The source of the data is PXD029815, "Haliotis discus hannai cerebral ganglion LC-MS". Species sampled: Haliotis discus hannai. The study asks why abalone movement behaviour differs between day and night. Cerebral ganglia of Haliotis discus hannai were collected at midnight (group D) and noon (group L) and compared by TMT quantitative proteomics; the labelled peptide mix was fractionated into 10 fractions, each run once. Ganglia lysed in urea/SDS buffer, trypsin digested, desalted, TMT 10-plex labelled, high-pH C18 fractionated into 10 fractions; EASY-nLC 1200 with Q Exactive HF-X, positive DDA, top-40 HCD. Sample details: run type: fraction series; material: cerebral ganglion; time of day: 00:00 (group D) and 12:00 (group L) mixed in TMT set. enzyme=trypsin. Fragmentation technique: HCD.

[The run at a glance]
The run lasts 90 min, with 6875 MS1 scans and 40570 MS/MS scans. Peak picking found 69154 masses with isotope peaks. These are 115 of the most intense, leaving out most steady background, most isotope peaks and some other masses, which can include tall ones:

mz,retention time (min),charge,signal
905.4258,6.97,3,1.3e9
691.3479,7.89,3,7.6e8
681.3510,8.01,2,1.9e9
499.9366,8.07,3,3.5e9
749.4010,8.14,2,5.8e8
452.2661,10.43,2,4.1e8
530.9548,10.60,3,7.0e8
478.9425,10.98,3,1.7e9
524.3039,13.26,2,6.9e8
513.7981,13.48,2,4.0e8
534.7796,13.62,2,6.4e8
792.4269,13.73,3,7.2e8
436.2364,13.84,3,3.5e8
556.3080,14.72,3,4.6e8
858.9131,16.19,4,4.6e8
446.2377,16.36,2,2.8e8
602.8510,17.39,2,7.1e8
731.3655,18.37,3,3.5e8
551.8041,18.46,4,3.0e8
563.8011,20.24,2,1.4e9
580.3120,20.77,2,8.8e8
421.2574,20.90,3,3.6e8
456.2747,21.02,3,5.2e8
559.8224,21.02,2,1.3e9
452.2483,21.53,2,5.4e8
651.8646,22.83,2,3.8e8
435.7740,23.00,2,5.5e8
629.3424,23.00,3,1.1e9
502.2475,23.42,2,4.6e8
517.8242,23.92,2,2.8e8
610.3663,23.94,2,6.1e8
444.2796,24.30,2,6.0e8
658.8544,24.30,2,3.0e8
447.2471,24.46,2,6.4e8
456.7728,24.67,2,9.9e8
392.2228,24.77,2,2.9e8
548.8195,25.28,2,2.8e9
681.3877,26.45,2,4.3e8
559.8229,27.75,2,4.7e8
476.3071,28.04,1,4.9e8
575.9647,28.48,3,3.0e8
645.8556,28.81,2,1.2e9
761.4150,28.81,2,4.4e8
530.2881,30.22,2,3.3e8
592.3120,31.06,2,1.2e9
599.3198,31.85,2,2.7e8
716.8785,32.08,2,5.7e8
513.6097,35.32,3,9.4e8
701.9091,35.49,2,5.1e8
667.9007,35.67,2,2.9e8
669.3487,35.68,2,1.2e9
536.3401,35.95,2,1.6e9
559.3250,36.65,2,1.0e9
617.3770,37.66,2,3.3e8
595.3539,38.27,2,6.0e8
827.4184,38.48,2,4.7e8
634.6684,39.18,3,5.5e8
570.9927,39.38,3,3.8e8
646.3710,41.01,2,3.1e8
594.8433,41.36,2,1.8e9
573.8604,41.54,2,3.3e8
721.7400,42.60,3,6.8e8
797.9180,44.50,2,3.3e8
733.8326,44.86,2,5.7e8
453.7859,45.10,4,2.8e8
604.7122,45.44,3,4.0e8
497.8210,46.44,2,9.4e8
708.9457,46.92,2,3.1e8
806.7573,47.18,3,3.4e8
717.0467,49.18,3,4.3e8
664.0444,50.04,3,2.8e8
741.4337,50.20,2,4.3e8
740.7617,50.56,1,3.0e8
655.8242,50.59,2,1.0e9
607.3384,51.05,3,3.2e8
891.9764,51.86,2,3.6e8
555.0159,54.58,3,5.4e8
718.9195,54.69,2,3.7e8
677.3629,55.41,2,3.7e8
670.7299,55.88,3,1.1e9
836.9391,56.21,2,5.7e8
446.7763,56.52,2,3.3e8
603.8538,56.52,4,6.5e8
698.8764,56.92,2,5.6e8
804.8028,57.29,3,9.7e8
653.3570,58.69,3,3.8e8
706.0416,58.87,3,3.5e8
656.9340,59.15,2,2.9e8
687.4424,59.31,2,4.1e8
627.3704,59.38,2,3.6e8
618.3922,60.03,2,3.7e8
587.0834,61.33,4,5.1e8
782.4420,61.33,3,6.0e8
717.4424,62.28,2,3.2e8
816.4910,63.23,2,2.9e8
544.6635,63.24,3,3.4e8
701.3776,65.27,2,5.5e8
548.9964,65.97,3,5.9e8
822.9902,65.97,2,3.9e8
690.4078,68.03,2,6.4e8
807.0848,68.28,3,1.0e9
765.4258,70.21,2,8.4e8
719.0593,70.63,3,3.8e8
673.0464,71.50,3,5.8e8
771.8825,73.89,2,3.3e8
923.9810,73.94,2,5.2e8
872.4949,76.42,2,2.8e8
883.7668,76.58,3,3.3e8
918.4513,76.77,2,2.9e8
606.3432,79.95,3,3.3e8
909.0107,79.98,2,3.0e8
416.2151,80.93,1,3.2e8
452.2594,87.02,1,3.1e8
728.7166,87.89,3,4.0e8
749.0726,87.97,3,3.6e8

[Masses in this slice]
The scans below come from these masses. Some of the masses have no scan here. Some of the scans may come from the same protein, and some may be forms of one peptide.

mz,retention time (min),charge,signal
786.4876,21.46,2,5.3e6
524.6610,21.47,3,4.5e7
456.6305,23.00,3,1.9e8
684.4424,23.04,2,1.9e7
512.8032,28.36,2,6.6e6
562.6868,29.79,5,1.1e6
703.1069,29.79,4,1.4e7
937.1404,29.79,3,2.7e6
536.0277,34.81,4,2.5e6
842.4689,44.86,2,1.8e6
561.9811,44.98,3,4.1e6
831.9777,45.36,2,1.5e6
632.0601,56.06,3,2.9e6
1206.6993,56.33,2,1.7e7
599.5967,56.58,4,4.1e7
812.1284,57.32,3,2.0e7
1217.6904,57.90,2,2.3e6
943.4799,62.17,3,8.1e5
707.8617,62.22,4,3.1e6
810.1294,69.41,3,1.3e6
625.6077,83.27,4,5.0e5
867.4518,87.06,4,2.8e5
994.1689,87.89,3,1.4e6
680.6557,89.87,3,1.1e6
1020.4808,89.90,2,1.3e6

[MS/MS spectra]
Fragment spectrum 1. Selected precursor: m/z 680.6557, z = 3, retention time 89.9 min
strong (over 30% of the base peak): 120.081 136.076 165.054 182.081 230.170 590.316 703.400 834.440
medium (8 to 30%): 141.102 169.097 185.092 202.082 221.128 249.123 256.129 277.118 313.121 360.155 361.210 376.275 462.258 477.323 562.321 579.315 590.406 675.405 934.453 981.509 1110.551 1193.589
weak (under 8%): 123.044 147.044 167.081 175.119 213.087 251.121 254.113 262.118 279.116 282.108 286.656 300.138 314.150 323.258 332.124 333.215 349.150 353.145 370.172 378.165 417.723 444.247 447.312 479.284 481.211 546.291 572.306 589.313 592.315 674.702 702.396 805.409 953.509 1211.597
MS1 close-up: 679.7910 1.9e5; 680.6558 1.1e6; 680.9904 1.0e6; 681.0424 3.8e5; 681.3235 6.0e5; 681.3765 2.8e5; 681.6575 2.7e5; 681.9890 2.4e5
Proposed peptides:
1) [+229.1629]-MTQIMFETFNSPAMY - 99%
From: Actin (Q6U1K1, Haliotis discus)
Peak labels: [(590.316, "b3"), (703.400, "b4"), (834.440, "b5"), (120.081, "imm F"), (136.076, "imm Y"), (182.081, "y1"), (230.170, "whole tag"), (169.097, "int PA"), (981.509, "b6"), (1110.551, "b7"), (675.405, "a4"), (313.121, "y2"), (360.155, "int FET-H2O"), (462.258, "b2"), (361.210, "b1"), (256.129, "int SPA"), (562.321, "a3"), (202.082, "int NS"), (277.118, "int FE"), (141.102, "int PA-CO"), (221.128, "int TF-CO"), (1193.589, "b8-H2O"), (185.092, "int SP"), (249.123, "int TF"), (481.211, "y4"), (300.138, "int PAM"), (251.121, "int MF-CO"), (262.118, "int FN"), (572.306, "b3-H2O"), (167.081, "int SP-H2O"), (444.247, "b2-H2O"), (279.116, "int MF"), (333.215, "a1"), (1211.597, "b8"), (378.165, "int FET"), (349.150, "int FNS"), (953.509, "a6"), (370.172, "int NSPA")]

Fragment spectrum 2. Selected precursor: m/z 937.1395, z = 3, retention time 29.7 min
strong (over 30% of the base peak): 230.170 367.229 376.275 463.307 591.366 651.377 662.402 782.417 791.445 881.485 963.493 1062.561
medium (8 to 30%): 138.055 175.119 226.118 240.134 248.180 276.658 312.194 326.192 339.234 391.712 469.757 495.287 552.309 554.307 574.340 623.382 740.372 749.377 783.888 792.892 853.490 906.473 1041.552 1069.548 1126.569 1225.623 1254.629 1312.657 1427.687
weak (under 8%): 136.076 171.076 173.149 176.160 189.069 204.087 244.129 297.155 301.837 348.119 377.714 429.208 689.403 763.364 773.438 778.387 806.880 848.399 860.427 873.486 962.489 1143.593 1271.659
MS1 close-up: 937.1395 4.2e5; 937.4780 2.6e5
Proposed peptides:
1) HQGVMVGMGQK[+229.1629]DSYVGDEAQSK[+229.1629] - 99%
From: Actin (Q6U1K1, Haliotis discus)
Peak labels: [(963.493, "y7"), (230.170, "whole tag"), (463.307, "y2"), (791.445, "y5"), (662.402, "y4"), (376.275, "y1"), (1062.561, "y8"), (591.366, "y3"), (749.377, "b12^2+"), (906.473, "y6"), (1312.657, "y10"), (1427.687, "y11"), (1225.623, "y9"), (792.892, "b13^2+"), (740.372, "b12-H2O^2+"), (783.888, "b13-H2O^2+"), (574.340, "y3-NH3"), (773.438, "y5-H2O"), (136.076, "imm Y")]

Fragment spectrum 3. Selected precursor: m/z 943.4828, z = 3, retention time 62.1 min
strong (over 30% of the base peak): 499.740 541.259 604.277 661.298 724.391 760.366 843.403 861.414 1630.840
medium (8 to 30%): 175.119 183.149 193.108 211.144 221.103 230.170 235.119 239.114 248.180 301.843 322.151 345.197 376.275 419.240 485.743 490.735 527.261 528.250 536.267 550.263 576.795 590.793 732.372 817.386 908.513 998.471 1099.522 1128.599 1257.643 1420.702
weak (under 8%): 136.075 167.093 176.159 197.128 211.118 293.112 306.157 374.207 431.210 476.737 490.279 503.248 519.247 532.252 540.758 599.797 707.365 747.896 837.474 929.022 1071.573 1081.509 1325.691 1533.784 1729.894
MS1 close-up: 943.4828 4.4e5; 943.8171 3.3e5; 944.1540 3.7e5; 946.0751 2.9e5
Proposed peptides:
1) [+229.1629]-DSGDGVTHTVPIYEGYALPHAIMR - 99%
From: Actin (Q6U1K1, Haliotis discus)
Peak labels: [(541.259, "b9-H2O^2+"), (861.414, "b7"), (1630.840, "y14"), (760.366, "b6"), (724.391, "y6"), (604.277, "b4"), (843.403, "b7-H2O"), (499.740, "b8^2+"), (661.298, "b5"), (550.263, "b9^2+"), (230.170, "whole tag"), (1128.599, "y10"), (221.103, "int TH-H2O"), (732.372, "a6"), (175.119, "y1"), (490.735, "b8-H2O^2+"), (1420.702, "y12"), (183.149, "int PI-CO"), (908.513, "y8"), (590.793, "b10-H2O^2+"), (239.114, "int TH"), (1257.643, "y11"), (211.144, "int PI"), (235.119, "int PH"), (998.471, "b8"), (345.197, "b1"), (1099.522, "b9"), (419.240, "y3"), (837.474, "y7"), (1533.784, "y13"), (503.248, "int PIYE"), (1071.573, "y9"), (1081.509, "b9-H2O"), (306.157, "y2"), (136.075, "imm Y"), (490.279, "y4"), (707.365, "y6-NH3"), (211.118, "int TH-CO"), (599.797, "b10^2+"), (1729.894, "y15"), (197.128, "int VP"), (293.112, "int YE"), (374.207, "int PIY")]

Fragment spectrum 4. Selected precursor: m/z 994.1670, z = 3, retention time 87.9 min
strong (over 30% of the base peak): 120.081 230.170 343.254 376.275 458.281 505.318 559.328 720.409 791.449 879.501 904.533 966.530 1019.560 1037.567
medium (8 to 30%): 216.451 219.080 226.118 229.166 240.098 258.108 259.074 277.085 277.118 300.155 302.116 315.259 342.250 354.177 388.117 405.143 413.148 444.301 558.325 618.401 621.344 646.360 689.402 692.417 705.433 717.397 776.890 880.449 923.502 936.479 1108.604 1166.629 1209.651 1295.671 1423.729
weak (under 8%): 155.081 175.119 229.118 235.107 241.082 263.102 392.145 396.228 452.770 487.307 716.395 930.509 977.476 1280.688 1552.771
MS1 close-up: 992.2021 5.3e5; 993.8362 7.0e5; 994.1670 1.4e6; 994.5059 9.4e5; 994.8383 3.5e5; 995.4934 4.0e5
Proposed peptides:
1) [+229.1629]-LDYVALDFEQEM[+15.9949]ATAASSSSLEK[+229.1629] as its M+1 isotope - 99%
From: Actin (Q6U1K1, Haliotis discus)
Peak labels: [(1019.560, "b7"), (230.170, "whole tag"), (376.275, "y1"), (791.449, "b5"), (720.409, "b4"), (966.530, "y7"), (505.318, "y2"), (904.533, "b6"), (343.254, "b1"), (1037.567, "y8"), (120.081, "imm F"), (458.281, "b2"), (879.501, "y6"), (1295.671, "b9"), (705.433, "y4"), (621.344, "b3"), (1166.629, "b8"), (1108.604, "y9"), (315.259, "a1"), (258.108, "int EQ"), (618.401, "y3"), (240.098, "int EQ-H2O"), (1209.651, "y10"), (259.074, "int EM[+15.9949]-H2O"), (277.118, "int FE"), (219.080, "int M[+15.9949]A"), (405.143, "int QEM[+15.9949]"), (1423.729, "b10"), (300.155, "int ALD"), (277.085, "int EM[+15.9949]"), (692.417, "a4"), (235.107, "int DF-CO"), (229.118, "int LD"), (263.102, "int DF"), (392.145, "int DFE"), (487.307, "y2-H2O"), (1552.771, "b11"), (1280.688, "y11")]

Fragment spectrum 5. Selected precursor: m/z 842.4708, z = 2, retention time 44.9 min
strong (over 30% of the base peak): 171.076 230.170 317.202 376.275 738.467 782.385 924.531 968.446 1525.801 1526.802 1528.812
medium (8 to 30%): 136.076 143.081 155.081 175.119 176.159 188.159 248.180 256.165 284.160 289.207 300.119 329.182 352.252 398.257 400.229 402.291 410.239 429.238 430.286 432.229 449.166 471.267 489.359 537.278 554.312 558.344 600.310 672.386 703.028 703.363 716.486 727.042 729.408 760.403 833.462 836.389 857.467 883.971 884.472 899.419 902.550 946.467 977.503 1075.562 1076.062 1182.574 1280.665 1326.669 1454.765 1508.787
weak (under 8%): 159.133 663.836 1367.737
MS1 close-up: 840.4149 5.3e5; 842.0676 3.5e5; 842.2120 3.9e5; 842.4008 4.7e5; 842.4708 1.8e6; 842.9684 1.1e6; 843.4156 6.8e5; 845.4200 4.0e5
Proposed peptides:
1) [+229.1629]-SIQSDADLNIK[+229.1629] + a sodium ion in place of a proton (+21.982 Da) (site open) - 90%
From: Calmodulin-like protein 3 (A0A565DC68, Haliotis discus)
Peak labels: [(230.170, "whole tag"), (376.275, "y1"), (924.531, "y6"), (968.446, "b7"), (317.202, "b1"), (760.403, "b5"), (716.486, "y4"), (833.462, "parent-H2O^2+"), (430.286, "b2"), (402.291, "a2"), (558.344, "b3"), (489.359, "y2"), (289.207, "a1"), (329.182, "int IQS"), (1367.737, "y10")]

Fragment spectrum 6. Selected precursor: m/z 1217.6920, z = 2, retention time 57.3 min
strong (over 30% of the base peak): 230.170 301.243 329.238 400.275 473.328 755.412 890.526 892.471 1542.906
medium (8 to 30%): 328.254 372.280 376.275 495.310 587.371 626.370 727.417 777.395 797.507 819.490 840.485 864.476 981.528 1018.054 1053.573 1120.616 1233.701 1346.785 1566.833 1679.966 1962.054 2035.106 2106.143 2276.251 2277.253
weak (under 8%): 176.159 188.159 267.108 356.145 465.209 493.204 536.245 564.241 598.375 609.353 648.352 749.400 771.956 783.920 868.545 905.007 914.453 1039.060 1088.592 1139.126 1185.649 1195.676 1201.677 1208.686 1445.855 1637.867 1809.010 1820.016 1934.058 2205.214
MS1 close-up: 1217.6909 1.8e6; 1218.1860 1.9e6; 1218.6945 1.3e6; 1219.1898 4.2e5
Proposed peptides:
1) [+229.1629]-VAPEEHPVLLTEAPLNPK[+229.1629] and a sodium ion in place of a proton (+21.982 Da), position not fixed by the fragments - 90%
From: Actin (Q6U1K1, Haliotis discus)
Peak labels: [(230.170, "whole tag"), (473.328, "y2"), (400.275, "b2"), (329.238, "b1"), (1542.906, "y12"), (301.243, "a1"), (755.412, "b5"), (892.471, "b6"), (2035.106, "y16"), (1018.054, "y16^2+"), (626.370, "b4"), (1679.966, "y13"), (864.476, "a6"), (372.280, "a2"), (1053.573, "y17^2+"), (727.417, "a5"), (376.275, "y1"), (587.371, "y3"), (1120.616, "y8"), (1233.701, "y9"), (1962.054, "b16"), (2106.143, "y17"), (981.528, "b16^2+"), (1346.785, "y10"), (797.507, "y5"), (1566.833, "b12"), (840.485, "y13^2+"), (1208.686, "parent-H2O^2+"), (598.375, "a4"), (1809.010, "y14"), (1934.058, "a16"), (771.956, "y12^2+"), (1088.592, "b8"), (1445.855, "y11"), (493.204, "int PEEH"), (868.545, "y6"), (356.145, "int PEE"), (1201.677, "b9"), (905.007, "y14^2+"), (1637.867, "b13"), (267.108, "int EH"), (783.920, "b12^2+")]

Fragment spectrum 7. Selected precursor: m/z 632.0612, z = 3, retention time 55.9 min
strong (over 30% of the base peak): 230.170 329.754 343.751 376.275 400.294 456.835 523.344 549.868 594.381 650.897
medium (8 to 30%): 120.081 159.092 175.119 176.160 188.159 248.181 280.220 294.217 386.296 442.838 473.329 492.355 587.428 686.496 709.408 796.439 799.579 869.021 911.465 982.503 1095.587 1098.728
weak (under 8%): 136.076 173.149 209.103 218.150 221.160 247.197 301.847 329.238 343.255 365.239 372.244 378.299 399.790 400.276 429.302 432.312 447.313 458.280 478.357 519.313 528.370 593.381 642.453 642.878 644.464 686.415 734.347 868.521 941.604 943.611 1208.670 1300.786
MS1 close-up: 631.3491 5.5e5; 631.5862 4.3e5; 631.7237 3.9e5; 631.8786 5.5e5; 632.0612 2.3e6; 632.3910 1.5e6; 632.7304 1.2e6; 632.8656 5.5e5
Proposed peptides: unassigned

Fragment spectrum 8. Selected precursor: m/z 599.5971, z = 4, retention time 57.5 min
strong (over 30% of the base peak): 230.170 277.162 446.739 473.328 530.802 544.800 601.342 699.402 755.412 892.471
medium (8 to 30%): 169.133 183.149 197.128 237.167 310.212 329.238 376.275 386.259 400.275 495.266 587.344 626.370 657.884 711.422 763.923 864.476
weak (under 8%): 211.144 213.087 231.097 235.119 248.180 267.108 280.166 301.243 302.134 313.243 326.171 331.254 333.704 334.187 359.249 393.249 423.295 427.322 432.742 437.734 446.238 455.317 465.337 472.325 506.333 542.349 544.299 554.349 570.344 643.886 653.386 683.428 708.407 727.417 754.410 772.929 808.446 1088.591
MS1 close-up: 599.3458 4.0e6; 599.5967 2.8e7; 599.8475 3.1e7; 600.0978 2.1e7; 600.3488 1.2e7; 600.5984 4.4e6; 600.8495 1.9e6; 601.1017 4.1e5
Against scan 6, the neutral mass is about 39.01 Da lighter. Recurring here: that scan's b1, b2, b4, b5, b6, b8, y1 and y2.
Proposed peptides:
1) [+229.1629]-VAPEEHPVLLTEAPLN[-17.0265]PK[+229.1629] - 75%
From: Actin (Q6U1K1, Haliotis discus), if the peptide is right
Peak labels: [(473.328, "y2"), (601.342, "b9^2+"), (544.800, "b8^2+"), (446.739, "b6^2+"), (755.412, "b5"), (230.170, "whole tag"), (892.471, "b6"), (277.162, "y3-NH3^2+"), (699.402, "b11-H2O^2+"), (376.275, "y1"), (495.266, "b7^2+"), (400.275, "b2"), (657.884, "b10^2+"), (626.370, "b4"), (310.212, "int PVL"), (197.128, "int PV"), (169.133, "int PV-CO"), (329.238, "b1"), (183.149, "int PL-CO"), (763.923, "b12-H2O^2+"), (237.167, "y2^2+"), (864.476, "a6"), (570.344, "y3"), (772.929, "b12^2+"), (727.417, "a5"), (301.243, "a1"), (455.317, "y2-H2O"), (808.446, "b13^2+"), (359.249, "y1-NH3"), (333.704, "y4-NH3^2+"), (235.119, "int HP"), (423.295, "int PVLL"), (683.428, "y4"), (267.108, "int EH"), (231.097, "int TE"), (437.734, "b6-H2O^2+"), (302.134, "int TEA"), (211.144, "int PL"), (653.386, "int PVLLTE"), (1088.591, "b8"), (708.407, "b11^2+"), (213.087, "int TE-H2O"), (334.187, "int HPV")]

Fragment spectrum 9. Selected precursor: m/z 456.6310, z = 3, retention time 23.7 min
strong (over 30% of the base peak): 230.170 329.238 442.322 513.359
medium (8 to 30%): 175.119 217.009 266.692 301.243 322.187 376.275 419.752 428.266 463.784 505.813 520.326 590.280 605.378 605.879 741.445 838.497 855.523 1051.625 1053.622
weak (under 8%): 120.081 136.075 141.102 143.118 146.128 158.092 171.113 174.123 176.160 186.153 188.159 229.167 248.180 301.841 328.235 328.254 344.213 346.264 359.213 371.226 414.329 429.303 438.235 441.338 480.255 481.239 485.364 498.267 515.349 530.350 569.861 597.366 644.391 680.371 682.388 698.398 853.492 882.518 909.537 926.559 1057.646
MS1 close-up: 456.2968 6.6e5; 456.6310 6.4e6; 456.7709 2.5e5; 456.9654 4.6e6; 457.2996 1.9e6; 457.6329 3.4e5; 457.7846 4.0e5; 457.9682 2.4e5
Proposed peptides:
1) [+229.1629]-VIAPPERK[+229.1629] - 98%
From: Actin (Q6U1K1, Haliotis discus)
Peak labels: [(230.170, "whole tag"), (513.359, "b3"), (329.238, "b1"), (442.322, "b2"), (376.275, "y1"), (301.243, "a1"), (741.445, "y4-NH3"), (419.752, "y5-NH3^2+"), (428.266, "y5^2+"), (520.326, "y7^2+"), (855.523, "y5"), (266.692, "y2^2+"), (838.497, "y5-NH3"), (463.784, "y6^2+"), (371.226, "y4-NH3^2+"), (644.391, "y3-NH3"), (926.559, "y6"), (414.329, "a2"), (515.349, "y2-NH3"), (485.364, "a3"), (480.255, "int PPER"), (909.537, "y6-NH3")]

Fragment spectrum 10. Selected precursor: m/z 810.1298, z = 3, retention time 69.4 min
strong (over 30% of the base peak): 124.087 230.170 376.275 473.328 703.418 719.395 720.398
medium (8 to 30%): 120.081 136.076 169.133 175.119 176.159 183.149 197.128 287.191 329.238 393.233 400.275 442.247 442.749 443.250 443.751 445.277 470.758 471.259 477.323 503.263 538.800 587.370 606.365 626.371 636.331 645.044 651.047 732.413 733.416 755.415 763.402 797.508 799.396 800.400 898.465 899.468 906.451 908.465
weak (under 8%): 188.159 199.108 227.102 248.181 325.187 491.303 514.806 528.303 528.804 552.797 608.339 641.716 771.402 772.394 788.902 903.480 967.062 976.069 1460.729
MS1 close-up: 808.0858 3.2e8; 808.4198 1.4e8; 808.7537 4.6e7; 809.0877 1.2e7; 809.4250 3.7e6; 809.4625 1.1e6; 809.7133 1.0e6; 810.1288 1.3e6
Compared with scan 6, the neutral mass is about 6.00 Da lighter. The peaks in common include scan 6's b1, b2, b4, b5, y1, y2, y3 and y5.
Proposed peptides:
1) [+229.1629]-VAPEEH[+15.9949]PVLLTEAPLNPK[+229.1629] - 70%
From: Actin (Q6U1K1, Haliotis discus), if the peptide is right
Peak labels: [(230.170, "whole tag"), (376.275, "y1"), (473.328, "y2"), (400.275, "b2"), (797.508, "y5"), (908.465, "b6"), (329.238, "b1"), (755.415, "b5"), (587.370, "y3"), (606.365, "y9^2+"), (626.371, "b4"), (503.263, "b7^2+"), (552.797, "b8^2+"), (325.187, "int PLN")]

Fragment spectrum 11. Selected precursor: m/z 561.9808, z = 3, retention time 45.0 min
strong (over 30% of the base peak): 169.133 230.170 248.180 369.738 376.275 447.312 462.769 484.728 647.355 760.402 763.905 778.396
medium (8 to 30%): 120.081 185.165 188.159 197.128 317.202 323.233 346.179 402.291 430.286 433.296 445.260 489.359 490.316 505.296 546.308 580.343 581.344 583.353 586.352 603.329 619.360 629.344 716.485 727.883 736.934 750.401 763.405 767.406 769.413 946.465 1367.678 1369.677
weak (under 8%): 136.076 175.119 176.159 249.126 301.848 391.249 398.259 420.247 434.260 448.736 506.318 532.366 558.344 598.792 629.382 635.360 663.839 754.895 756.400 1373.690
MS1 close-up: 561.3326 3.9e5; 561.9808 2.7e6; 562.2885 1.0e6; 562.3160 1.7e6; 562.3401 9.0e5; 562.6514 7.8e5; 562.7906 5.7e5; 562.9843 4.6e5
The same neutral mass as scan 5, at another charge and at about the same time. Recurring here: scan 5's b1, b2, b3, b5, y1, y2 and y4.
Proposed peptides:
1) [+229.1629]-SIQSDADLNIK[+229.1629] with a sodium ion in place of a proton (+21.982 Da) (unlocalised) - 90%
From: Calmodulin-like protein 3 (A0A565DC68, Haliotis discus)
Peak labels: [(230.170, "whole tag"), (376.275, "y1"), (462.769, "y6^2+"), (760.402, "b5"), (716.485, "y4"), (317.202, "b1"), (430.286, "b2"), (489.359, "y2"), (402.291, "a2"), (558.344, "b3")]

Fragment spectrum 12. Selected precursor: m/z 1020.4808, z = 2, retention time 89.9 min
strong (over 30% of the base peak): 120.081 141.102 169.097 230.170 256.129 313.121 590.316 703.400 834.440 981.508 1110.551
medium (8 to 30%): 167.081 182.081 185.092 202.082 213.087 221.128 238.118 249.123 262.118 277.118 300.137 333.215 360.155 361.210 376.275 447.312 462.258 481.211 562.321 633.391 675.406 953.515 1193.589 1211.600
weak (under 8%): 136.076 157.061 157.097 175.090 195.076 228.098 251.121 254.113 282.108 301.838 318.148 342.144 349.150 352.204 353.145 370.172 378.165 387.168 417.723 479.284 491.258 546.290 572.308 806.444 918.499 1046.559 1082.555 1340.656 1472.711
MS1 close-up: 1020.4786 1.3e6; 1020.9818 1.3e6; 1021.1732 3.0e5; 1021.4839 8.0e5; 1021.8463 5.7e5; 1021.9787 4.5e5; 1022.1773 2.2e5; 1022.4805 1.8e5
Same neutral mass as scan 1, at another charge and at about the same time. Shared peaks include scan 1's b4, b5, b6, b7, b8, y1, y2 and y4.
Proposed peptides:
1) [+229.1629]-MTQIMFETFNSPAMY - 99%
From: Actin (Q6U1K1, Haliotis discus)
Peak labels: [(703.400, "b4"), (834.440, "b5"), (169.097, "int PA"), (590.316, "b3"), (120.081, "imm F"), (230.170, "whole tag"), (1110.551, "b7"), (141.102, "int PA-CO"), (313.121, "y2"), (981.508, "b6"), (256.129, "int SPA"), (361.210, "b1"), (360.155, "int FET-H2O"), (481.211, "y4"), (300.137, "int PAM"), (462.258, "b2"), (675.406, "a4"), (202.082, "int NS"), (185.092, "int SP"), (1193.589, "b8-H2O"), (1211.600, "b8"), (277.118, "int FE"), (238.118, "int SPA-H2O"), (182.081, "y1"), (562.321, "a3"), (221.128, "int TF-CO"), (249.123, "int TF"), (262.118, "int FN"), (167.081, "int SP-H2O"), (953.515, "a6"), (333.215, "a1"), (349.150, "int FNS"), (806.444, "a5"), (387.168, "int SPAM"), (157.097, "int SP-CO"), (136.076, "imm Y"), (572.308, "b3-H2O"), (1082.555, "a7"), (370.172, "int NSPA"), (378.165, "int FET"), (1340.656, "b9-H2O"), (1472.711, "b10")]

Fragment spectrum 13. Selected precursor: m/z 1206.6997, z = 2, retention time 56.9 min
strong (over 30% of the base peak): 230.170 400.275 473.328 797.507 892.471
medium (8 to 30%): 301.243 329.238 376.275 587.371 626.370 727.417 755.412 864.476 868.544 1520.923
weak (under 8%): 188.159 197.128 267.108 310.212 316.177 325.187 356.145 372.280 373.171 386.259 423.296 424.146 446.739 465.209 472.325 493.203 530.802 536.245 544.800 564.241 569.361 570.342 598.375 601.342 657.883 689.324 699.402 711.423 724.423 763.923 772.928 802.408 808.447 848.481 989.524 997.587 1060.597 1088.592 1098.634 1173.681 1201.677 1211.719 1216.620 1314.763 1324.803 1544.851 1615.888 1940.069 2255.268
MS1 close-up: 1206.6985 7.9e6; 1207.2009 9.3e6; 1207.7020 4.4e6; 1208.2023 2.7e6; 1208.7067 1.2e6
Relative to scan 6, this peptide measures about 21.98 Da lighter. Shared peaks include scan 6's b6, b8, b9, y1, y2, y3, y5 and y6. Moved by the same mass, divided by the ion's charge: scan 6's b12 to 1544.851, b12^2+ to 772.928, b13 to 1615.888, b16 to 1940.069, y8 to 1098.634.
Proposed peptides:
1) [+229.1629]-VAPEEHPVLLTEAPLNPK[+229.1629] - 99%
From: Actin (Q6U1K1, Haliotis discus)
Peak labels: [(473.328, "y2"), (400.275, "b2"), (230.170, "whole tag"), (797.507, "y5"), (892.471, "b6"), (755.412, "b5"), (329.238, "b1"), (587.371, "y3"), (376.275, "y1"), (864.476, "a6"), (301.243, "a1"), (626.370, "b4"), (868.544, "y6"), (727.417, "a5"), (1520.923, "y12"), (601.342, "b9^2+"), (1088.592, "b8"), (1098.634, "y8"), (1201.677, "b9"), (372.280, "a2"), (493.203, "int PEEH"), (1615.888, "b13"), (1544.851, "b12"), (310.212, "int PVL"), (1314.763, "b10"), (699.402, "b11-H2O^2+"), (1211.719, "y9"), (657.883, "b10^2+"), (1060.597, "a8"), (808.447, "b13^2+"), (325.187, "int PLN"), (1940.069, "b16"), (598.375, "a4"), (997.587, "y7"), (197.128, "int PV"), (356.145, "int PEE"), (1324.803, "y10"), (570.342, "y3-NH3"), (989.524, "b7"), (772.928, "b12^2+"), (1173.681, "a9"), (763.923, "b12-H2O^2+"), (267.108, "int EH"), (689.324, "int PEEHPV"), (423.296, "int PVLL"), (569.361, "y3-H2O")]

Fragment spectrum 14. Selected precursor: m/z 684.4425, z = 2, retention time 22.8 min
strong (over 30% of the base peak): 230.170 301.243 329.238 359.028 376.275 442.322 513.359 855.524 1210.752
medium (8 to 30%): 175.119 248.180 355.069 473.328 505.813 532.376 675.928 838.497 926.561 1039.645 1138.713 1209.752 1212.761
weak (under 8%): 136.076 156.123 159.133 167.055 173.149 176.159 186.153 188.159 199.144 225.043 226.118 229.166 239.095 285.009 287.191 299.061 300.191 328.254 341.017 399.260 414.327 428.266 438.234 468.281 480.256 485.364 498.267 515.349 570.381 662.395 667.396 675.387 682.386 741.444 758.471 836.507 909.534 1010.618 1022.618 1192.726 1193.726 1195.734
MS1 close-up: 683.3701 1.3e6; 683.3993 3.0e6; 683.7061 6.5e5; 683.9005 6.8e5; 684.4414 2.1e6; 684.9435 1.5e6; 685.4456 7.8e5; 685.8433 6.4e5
Same neutral mass as scan 9, at another charge. Shared peaks include scan 9's b1, b2, b3, y1, y5, y5^2+ and y6.
Proposed peptides:
1) [+229.1629]-VIAPPERK[+229.1629] - 99%
From: Actin (Q6U1K1, Haliotis discus)
Peak labels: [(230.170, "whole tag"), (329.238, "b1"), (442.322, "b2"), (513.359, "b3"), (376.275, "y1"), (301.243, "a1"), (855.524, "y5"), (1039.645, "y7"), (675.928, "parent-NH3^2+"), (838.497, "y5-NH3"), (926.561, "y6"), (532.376, "y2"), (909.534, "y6-NH3"), (428.266, "y5^2+"), (414.327, "a2"), (741.444, "y4-NH3"), (1022.618, "y7-NH3"), (480.256, "int PPER"), (515.349, "y2-NH3"), (836.507, "b6"), (758.471, "y4"), (485.364, "a3")]

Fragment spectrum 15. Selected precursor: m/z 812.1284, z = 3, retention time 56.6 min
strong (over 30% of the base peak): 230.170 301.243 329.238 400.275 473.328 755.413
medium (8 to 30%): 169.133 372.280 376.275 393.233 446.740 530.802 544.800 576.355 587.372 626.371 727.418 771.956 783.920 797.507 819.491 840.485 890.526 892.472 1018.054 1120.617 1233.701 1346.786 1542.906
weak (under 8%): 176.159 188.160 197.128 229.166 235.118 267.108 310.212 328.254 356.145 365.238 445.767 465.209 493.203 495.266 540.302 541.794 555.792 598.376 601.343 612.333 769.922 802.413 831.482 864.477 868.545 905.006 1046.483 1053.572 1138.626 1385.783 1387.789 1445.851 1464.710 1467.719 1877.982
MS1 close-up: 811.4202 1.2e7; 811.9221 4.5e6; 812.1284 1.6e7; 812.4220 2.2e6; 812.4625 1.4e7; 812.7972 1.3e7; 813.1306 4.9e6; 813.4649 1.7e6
The same neutral mass as scan 6, in a different charge state. The peaks in common include scan 6's y10, y11, y12, y12^2+, y13^2+, y14^2+, y16^2+ and y17^2+.
Proposed peptides:
1) [+229.1629]-VAPEEHPVLLTEAPLNPK[+229.1629] and a sodium ion in place of a proton (+21.982 Da), position not fixed by the fragments - 90%
From: Actin (Q6U1K1, Haliotis discus)
Peak labels: [(230.170, "whole tag"), (473.328, "y2"), (329.238, "b1"), (400.275, "b2"), (755.413, "b5"), (301.243, "a1"), (1542.906, "y12"), (446.740, "b6^2+"), (771.956, "y12^2+"), (376.275, "y1"), (626.371, "b4"), (892.472, "b6"), (1233.701, "y9"), (1120.617, "y8"), (1346.786, "y10"), (783.920, "b12^2+"), (1018.054, "y16^2+"), (797.507, "y5"), (727.418, "a5"), (372.280, "a2"), (587.372, "y3"), (169.133, "int PV-CO"), (544.800, "b8^2+"), (840.485, "y13^2+"), (1053.572, "y17^2+"), (864.477, "a6"), (197.128, "int PV"), (356.145, "int PEE"), (493.203, "int PEEH"), (868.545, "y6"), (267.108, "int EH"), (1445.851, "y11"), (601.343, "b9^2+"), (495.266, "b7^2+"), (310.212, "int PVL"), (831.482, "y13-H2O^2+"), (235.118, "int HP"), (598.376, "a4"), (905.006, "y14^2+")]

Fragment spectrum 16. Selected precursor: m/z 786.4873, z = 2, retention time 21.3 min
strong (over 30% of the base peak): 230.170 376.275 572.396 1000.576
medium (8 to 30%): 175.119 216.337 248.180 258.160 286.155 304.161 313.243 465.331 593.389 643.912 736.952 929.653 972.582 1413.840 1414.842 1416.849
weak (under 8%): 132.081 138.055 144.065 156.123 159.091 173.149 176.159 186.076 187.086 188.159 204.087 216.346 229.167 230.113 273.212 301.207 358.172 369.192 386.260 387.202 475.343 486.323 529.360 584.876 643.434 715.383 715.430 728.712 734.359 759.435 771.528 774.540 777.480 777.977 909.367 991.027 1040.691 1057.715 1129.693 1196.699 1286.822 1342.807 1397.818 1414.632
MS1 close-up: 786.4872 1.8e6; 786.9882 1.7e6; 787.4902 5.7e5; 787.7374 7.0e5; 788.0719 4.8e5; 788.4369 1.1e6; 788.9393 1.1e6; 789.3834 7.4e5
Proposed peptides:
1) VWTQQK[+229.1629]PVK[+229.1629] - 99%
From: Calmodulin-like protein 3 (A0A565DC68, Haliotis discus)
Peak labels: [(230.170, "whole tag"), (572.396, "y3"), (376.275, "y1"), (1000.576, "b6"), (643.912, "y7^2+"), (286.155, "b2"), (258.160, "a2"), (929.653, "y4"), (736.952, "y8^2+"), (972.582, "a6"), (593.389, "y6^2+"), (465.331, "y4^2+"), (529.360, "y5^2+"), (715.430, "int TQQK[+229.1629]"), (1286.822, "y7"), (777.977, "parent-NH3^2+"), (230.113, "int TQ"), (475.343, "y2"), (159.091, "imm W"), (387.202, "b3"), (777.480, "parent-H2O^2+"), (584.876, "y6-NH3^2+"), (486.323, "int QK[+229.1629]"), (1196.699, "b8"), (1057.715, "y5"), (369.192, "b3-H2O"), (358.172, "int TQQ"), (1040.691, "y5-NH3")]

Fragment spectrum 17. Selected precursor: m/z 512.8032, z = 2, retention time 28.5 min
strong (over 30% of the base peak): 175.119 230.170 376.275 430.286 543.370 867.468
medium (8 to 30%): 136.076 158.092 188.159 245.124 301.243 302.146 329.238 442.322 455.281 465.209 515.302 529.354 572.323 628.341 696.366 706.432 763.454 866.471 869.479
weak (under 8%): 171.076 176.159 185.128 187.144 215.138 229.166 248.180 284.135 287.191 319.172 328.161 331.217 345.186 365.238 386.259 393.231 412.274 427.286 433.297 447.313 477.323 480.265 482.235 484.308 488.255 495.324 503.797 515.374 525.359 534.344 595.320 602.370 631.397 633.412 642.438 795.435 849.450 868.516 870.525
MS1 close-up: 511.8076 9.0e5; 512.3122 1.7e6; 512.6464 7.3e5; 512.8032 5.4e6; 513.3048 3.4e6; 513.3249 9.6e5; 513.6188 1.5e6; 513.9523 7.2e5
Proposed peptides:
1) [+229.1629]-VISYASR - 40%
From: Pol (A0A289Z044, Haliotis discus), if the peptide is right
Peak labels: [(230.170, "whole tag"), (175.119, "y1"), (136.076, "imm Y"), (329.238, "b1"), (158.092, "y1-NH3"), (529.354, "b3"), (696.366, "y6"), (301.243, "a1"), (763.454, "b5"), (442.322, "b2"), (245.124, "y2-NH3"), (503.797, "parent-H2O^2+")]

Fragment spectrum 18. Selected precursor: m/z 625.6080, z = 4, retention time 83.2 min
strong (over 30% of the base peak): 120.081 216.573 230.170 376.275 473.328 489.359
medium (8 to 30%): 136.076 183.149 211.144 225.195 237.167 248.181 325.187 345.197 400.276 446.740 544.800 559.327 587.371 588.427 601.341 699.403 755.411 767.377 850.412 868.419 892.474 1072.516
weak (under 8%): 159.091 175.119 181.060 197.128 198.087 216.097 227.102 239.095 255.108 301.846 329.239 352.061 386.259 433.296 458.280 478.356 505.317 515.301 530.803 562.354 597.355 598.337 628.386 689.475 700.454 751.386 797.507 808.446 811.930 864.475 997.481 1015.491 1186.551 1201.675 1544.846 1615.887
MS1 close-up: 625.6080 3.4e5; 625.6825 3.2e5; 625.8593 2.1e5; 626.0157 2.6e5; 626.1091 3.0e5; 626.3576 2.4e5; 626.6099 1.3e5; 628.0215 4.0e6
Against scan 13, this peptide measures about 87.02 Da heavier. The peaks in common include scan 13's b2, b5, b6, b9, b9^2+, b12, b13 and b13^2+.
Proposed peptides:
1) [+229.1629]-VAPEEHPVLLTEAPLNPK[+229.1629]S - 55%
From: a variant or close relative of Actin (Q6U1K1, Haliotis discus), if the peptide is right
Peak labels: [(230.170, "whole tag"), (755.411, "b5"), (892.474, "b6"), (446.740, "b6^2+"), (544.800, "b8^2+"), (601.341, "b9^2+"), (699.403, "b11-H2O^2+"), (400.276, "b2"), (1615.887, "b13"), (329.239, "b1"), (808.446, "b13^2+"), (864.475, "a6"), (1544.846, "b12"), (1201.675, "b9")]

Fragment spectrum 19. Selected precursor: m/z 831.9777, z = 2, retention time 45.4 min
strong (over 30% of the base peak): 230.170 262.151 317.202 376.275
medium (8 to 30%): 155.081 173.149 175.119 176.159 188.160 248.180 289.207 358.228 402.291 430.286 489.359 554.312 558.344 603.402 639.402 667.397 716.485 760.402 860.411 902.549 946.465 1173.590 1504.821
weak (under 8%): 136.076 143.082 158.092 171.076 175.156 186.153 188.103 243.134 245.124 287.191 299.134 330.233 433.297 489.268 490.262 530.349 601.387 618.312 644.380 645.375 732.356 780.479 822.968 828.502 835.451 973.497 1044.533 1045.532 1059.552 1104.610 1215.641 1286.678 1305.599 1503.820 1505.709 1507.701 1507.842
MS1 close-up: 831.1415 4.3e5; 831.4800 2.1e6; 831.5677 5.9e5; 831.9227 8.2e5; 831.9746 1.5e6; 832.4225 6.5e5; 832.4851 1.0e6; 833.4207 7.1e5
Proposed peptides:
1) [+229.1629]-SIQSDADLNIK[+229.1629] as its M+1 isotope - 99%
From: Calmodulin-like protein 3 (A0A565DC68, Haliotis discus)
Peak labels: [(230.170, "whole tag"), (376.275, "y1"), (317.202, "b1"), (760.402, "b5"), (946.465, "b7"), (716.485, "y4"), (430.286, "b2"), (489.359, "y2"), (558.344, "b3"), (1173.590, "b9"), (603.402, "y3"), (402.291, "a2"), (902.549, "y6"), (289.207, "a1"), (822.968, "parent-NH3^2+"), (530.349, "a3"), (1104.610, "y8"), (1059.552, "b8"), (1286.678, "b10"), (1215.641, "y9-NH3"), (645.375, "b4")]

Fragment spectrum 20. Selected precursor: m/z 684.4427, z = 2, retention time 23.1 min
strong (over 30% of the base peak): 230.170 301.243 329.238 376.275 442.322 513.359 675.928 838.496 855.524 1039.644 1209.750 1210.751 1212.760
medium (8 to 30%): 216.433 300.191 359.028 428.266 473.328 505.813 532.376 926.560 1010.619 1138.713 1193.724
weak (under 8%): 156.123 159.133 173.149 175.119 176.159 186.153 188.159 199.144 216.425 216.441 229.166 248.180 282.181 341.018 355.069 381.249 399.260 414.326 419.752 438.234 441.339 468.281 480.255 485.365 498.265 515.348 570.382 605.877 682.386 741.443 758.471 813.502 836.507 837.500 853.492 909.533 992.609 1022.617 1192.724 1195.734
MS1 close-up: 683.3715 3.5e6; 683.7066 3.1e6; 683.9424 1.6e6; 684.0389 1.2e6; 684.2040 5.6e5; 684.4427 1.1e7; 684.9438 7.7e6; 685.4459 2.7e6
The same neutral mass as scan 9, in a different charge state. The peaks in common include that scan's b1, b2, b3, y1, y5, y5^2+ and y6.
Proposed peptides:
1) [+229.1629]-VIAPPERK[+229.1629] - 99%
From: Actin (Q6U1K1, Haliotis discus)
Peak labels: [(230.170, "whole tag"), (329.238, "b1"), (442.322, "b2"), (513.359, "b3"), (301.243, "a1"), (855.524, "y5"), (1039.644, "y7"), (675.928, "parent-NH3^2+"), (376.275, "y1"), (838.496, "y5-NH3"), (926.560, "y6"), (532.376, "y2"), (428.266, "y5^2+"), (414.326, "a2"), (741.443, "y4-NH3"), (909.533, "y6-NH3"), (1022.617, "y7-NH3"), (515.348, "y2-NH3"), (480.255, "int PPER"), (485.365, "a3"), (419.752, "y5-NH3^2+"), (758.471, "y4"), (282.181, "int IAP"), (836.507, "b6"), (992.609, "b7")]

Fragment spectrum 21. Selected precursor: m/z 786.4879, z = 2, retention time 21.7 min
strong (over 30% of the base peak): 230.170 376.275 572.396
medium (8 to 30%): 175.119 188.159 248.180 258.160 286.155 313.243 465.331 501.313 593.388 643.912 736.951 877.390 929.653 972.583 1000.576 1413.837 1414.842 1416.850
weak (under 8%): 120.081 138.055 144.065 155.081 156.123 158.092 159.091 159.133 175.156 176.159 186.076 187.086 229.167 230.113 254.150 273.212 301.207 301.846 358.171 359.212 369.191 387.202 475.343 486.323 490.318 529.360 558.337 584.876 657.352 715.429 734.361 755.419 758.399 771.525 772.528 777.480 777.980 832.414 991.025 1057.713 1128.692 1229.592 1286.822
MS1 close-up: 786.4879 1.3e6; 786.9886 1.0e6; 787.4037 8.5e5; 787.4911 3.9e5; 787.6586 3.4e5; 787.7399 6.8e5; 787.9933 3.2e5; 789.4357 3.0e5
Same precursor as scan 16 and at about the same time. Shared peaks include scan 16's y4, y4^2+, y5, y5^2+, y6^2+, y7, y7^2+ and y8^2+.
Proposed peptides:
1) VWTQQK[+229.1629]PVK[+229.1629] - 99%
From: Calmodulin-like protein 3 (A0A565DC68, Haliotis discus)
Peak labels: [(230.170, "whole tag"), (572.396, "y3"), (376.275, "y1"), (1000.576, "b6"), (643.912, "y7^2+"), (286.155, "b2"), (929.653, "y4"), (736.951, "y8^2+"), (972.583, "a6"), (258.160, "a2"), (465.331, "y4^2+"), (593.388, "y6^2+"), (715.429, "int TQQK[+229.1629]"), (529.360, "y5^2+"), (777.980, "parent-NH3^2+"), (230.113, "int TQ"), (475.343, "y2"), (387.202, "b3"), (1286.822, "y7"), (584.876, "y6-NH3^2+"), (777.480, "parent-H2O^2+"), (159.091, "imm W"), (358.171, "int TQQ"), (369.191, "b3-H2O"), (1057.713, "y5"), (486.323, "int QK[+229.1629]")]

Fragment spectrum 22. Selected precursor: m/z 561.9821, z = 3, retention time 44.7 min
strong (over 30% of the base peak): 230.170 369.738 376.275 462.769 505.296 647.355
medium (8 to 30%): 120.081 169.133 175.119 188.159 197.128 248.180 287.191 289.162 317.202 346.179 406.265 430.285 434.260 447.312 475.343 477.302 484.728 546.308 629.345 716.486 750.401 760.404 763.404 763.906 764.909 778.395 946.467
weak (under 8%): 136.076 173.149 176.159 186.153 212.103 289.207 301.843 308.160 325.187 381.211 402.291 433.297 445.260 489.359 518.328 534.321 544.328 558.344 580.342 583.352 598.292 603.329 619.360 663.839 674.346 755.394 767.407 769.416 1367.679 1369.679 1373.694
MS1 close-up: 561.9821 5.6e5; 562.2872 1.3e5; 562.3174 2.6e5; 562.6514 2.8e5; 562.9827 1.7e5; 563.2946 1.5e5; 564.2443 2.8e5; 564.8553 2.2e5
Same neutral mass as scan 5, in a different charge state and at about the same time. The peaks in common include scan 5's b1, b2, b3, b5, y1, y2 and y4.
Proposed peptides:
1) [+229.1629]-SIQSDADLNIK[+229.1629] with a sodium ion in place of a proton (+21.982 Da) (unlocalised) - 90%
From: Calmodulin-like protein 3 (A0A565DC68, Haliotis discus)
Peak labels: [(230.170, "whole tag"), (376.275, "y1"), (462.769, "y6^2+"), (760.404, "b5"), (317.202, "b1"), (716.486, "y4"), (430.285, "b2"), (558.344, "b3"), (402.291, "a2"), (489.359, "y2"), (289.207, "a1")]

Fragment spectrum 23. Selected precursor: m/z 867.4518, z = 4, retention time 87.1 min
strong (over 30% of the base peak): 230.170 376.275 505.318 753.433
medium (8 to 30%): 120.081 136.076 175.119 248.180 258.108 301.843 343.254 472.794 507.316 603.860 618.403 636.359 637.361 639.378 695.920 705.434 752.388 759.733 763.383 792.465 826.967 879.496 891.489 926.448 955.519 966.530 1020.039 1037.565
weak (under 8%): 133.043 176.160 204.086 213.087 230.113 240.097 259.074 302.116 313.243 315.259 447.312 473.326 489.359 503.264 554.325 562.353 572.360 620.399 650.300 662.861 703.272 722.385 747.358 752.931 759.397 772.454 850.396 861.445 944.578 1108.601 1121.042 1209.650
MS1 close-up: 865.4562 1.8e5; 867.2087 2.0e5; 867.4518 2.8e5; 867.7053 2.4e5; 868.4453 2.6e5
Proposed peptides:
1) [+229.1629]-EK[+229.1629]LDYVALDFEQEM[+15.9949]ATAASSSSLEK[+229.1629] as its M+1 isotope - 98%
From: Actin (Q6U1K1, Haliotis discus)
Peak labels: [(376.275, "y1"), (230.170, "whole tag"), (753.433, "b9^2+"), (505.318, "y2"), (891.489, "b11^2+"), (639.378, "b7^2+"), (966.530, "y7"), (826.967, "b10^2+"), (472.794, "b4^2+"), (136.076, "imm Y"), (603.860, "b6^2+"), (695.920, "b8^2+"), (705.434, "y4"), (955.519, "b12^2+"), (120.081, "imm F"), (792.465, "y5"), (1037.565, "y8"), (618.403, "y3"), (879.496, "y6"), (258.108, "int EQ"), (1020.039, "b13^2+"), (944.578, "b4"), (1108.601, "y9"), (240.097, "int EQ-H2O"), (554.325, "b5^2+"), (1209.650, "y10"), (230.113, "int AAS")]

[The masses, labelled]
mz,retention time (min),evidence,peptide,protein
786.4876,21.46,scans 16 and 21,VWTQQK[+229.1629]PVK[+229.1629],Calmodulin-like protein 3 (A0A565DC68)
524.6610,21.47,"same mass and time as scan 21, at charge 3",VWTQQK[+229.1629]PVK[+229.1629],Calmodulin-like protein 3 (A0A565DC68)
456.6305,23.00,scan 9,[+229.1629]-VIAPPERK[+229.1629],Actin (Q6U1K1)
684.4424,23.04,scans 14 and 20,[+229.1629]-VIAPPERK[+229.1629],Actin (Q6U1K1)
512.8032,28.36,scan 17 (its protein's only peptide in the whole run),[+229.1629]-VISYASR (only a guess),"Pol (A0A289Z044), if the peptide is right (rests on one peptide)"
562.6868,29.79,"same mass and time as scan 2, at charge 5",HQGVMVGMGQK[+229.1629]DSYVGDEAQSK[+229.1629],Actin (Q6U1K1)
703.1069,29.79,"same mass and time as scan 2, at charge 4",HQGVMVGMGQK[+229.1629]DSYVGDEAQSK[+229.1629],Actin (Q6U1K1)
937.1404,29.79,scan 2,HQGVMVGMGQK[+229.1629]DSYVGDEAQSK[+229.1629],Actin (Q6U1K1)
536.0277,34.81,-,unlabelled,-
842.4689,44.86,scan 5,"[+229.1629]-SIQSDADLNIK[+229.1629], carrying a sodium ion in place of a proton (+21.982 Da) at an undetermined site",Calmodulin-like protein 3 (A0A565DC68)
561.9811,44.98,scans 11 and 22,"[+229.1629]-SIQSDADLNIK[+229.1629] plus a sodium ion in place of a proton (+21.982 Da), site not determined",Calmodulin-like protein 3 (A0A565DC68)
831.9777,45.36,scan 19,[+229.1629]-SIQSDADLNIK[+229.1629] as its M+1 isotope,Calmodulin-like protein 3 (A0A565DC68)
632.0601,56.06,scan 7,unlabelled,-
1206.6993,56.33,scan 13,[+229.1629]-VAPEEHPVLLTEAPLNPK[+229.1629],Actin (Q6U1K1)
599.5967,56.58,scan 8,[+229.1629]-VAPEEHPVLLTEAPLN[-17.0265]PK[+229.1629] (uncertain),"Actin (Q6U1K1), if the peptide is right"
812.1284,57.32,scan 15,[+229.1629]-VAPEEHPVLLTEAPLNPK[+229.1629] with a sodium ion in place of a proton (+21.982 Da) (unlocalised),Actin (Q6U1K1)
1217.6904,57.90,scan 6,"[+229.1629]-VAPEEHPVLLTEAPLNPK[+229.1629] plus a sodium ion in place of a proton (+21.982 Da), site not determined",Actin (Q6U1K1)
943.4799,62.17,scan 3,[+229.1629]-DSGDGVTHTVPIYEGYALPHAIMR,Actin (Q6U1K1)
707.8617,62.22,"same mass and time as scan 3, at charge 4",[+229.1629]-DSGDGVTHTVPIYEGYALPHAIMR,Actin (Q6U1K1)
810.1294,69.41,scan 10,[+229.1629]-VAPEEH[+15.9949]PVLLTEAPLNPK[+229.1629] (uncertain),"Actin (Q6U1K1), if the peptide is right"
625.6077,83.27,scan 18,[+229.1629]-VAPEEHPVLLTEAPLNPK[+229.1629]S (uncertain),"a variant or close relative of Actin (Q6U1K1), if the peptide is right"
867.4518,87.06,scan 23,[+229.1629]-EK[+229.1629]LDYVALDFEQEM[+15.9949]ATAASSSSLEK[+229.1629] as its M+1 isotope,Actin (Q6U1K1)
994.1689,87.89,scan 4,[+229.1629]-LDYVALDFEQEM[+15.9949]ATAASSSSLEK[+229.1629] as its M+1 isotope,Actin (Q6U1K1)
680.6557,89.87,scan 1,[+229.1629]-MTQIMFETFNSPAMY,Actin (Q6U1K1)
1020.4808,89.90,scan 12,[+229.1629]-MTQIMFETFNSPAMY,Actin (Q6U1K1)

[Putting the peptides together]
- Scans 1, 2, 3, 4, 6, 9, 12, 13, 14, 15, 20 and 23: 7 peptides of Actin (Q6U1K1, Haliotis discus). These scans cover residues 41-62, 97-114, 120-134, 155-178, 215-239 and 330-337 of its 376 residues. Scans 8, 10 and 18 may belong here too.
- Scans 5, 11, 16, 19, 21 and 22: 2 peptides of Calmodulin-like protein 3 (A0A565DC68, Haliotis discus). These scans cover residues 249-259 and 286-294 of its 295 residues.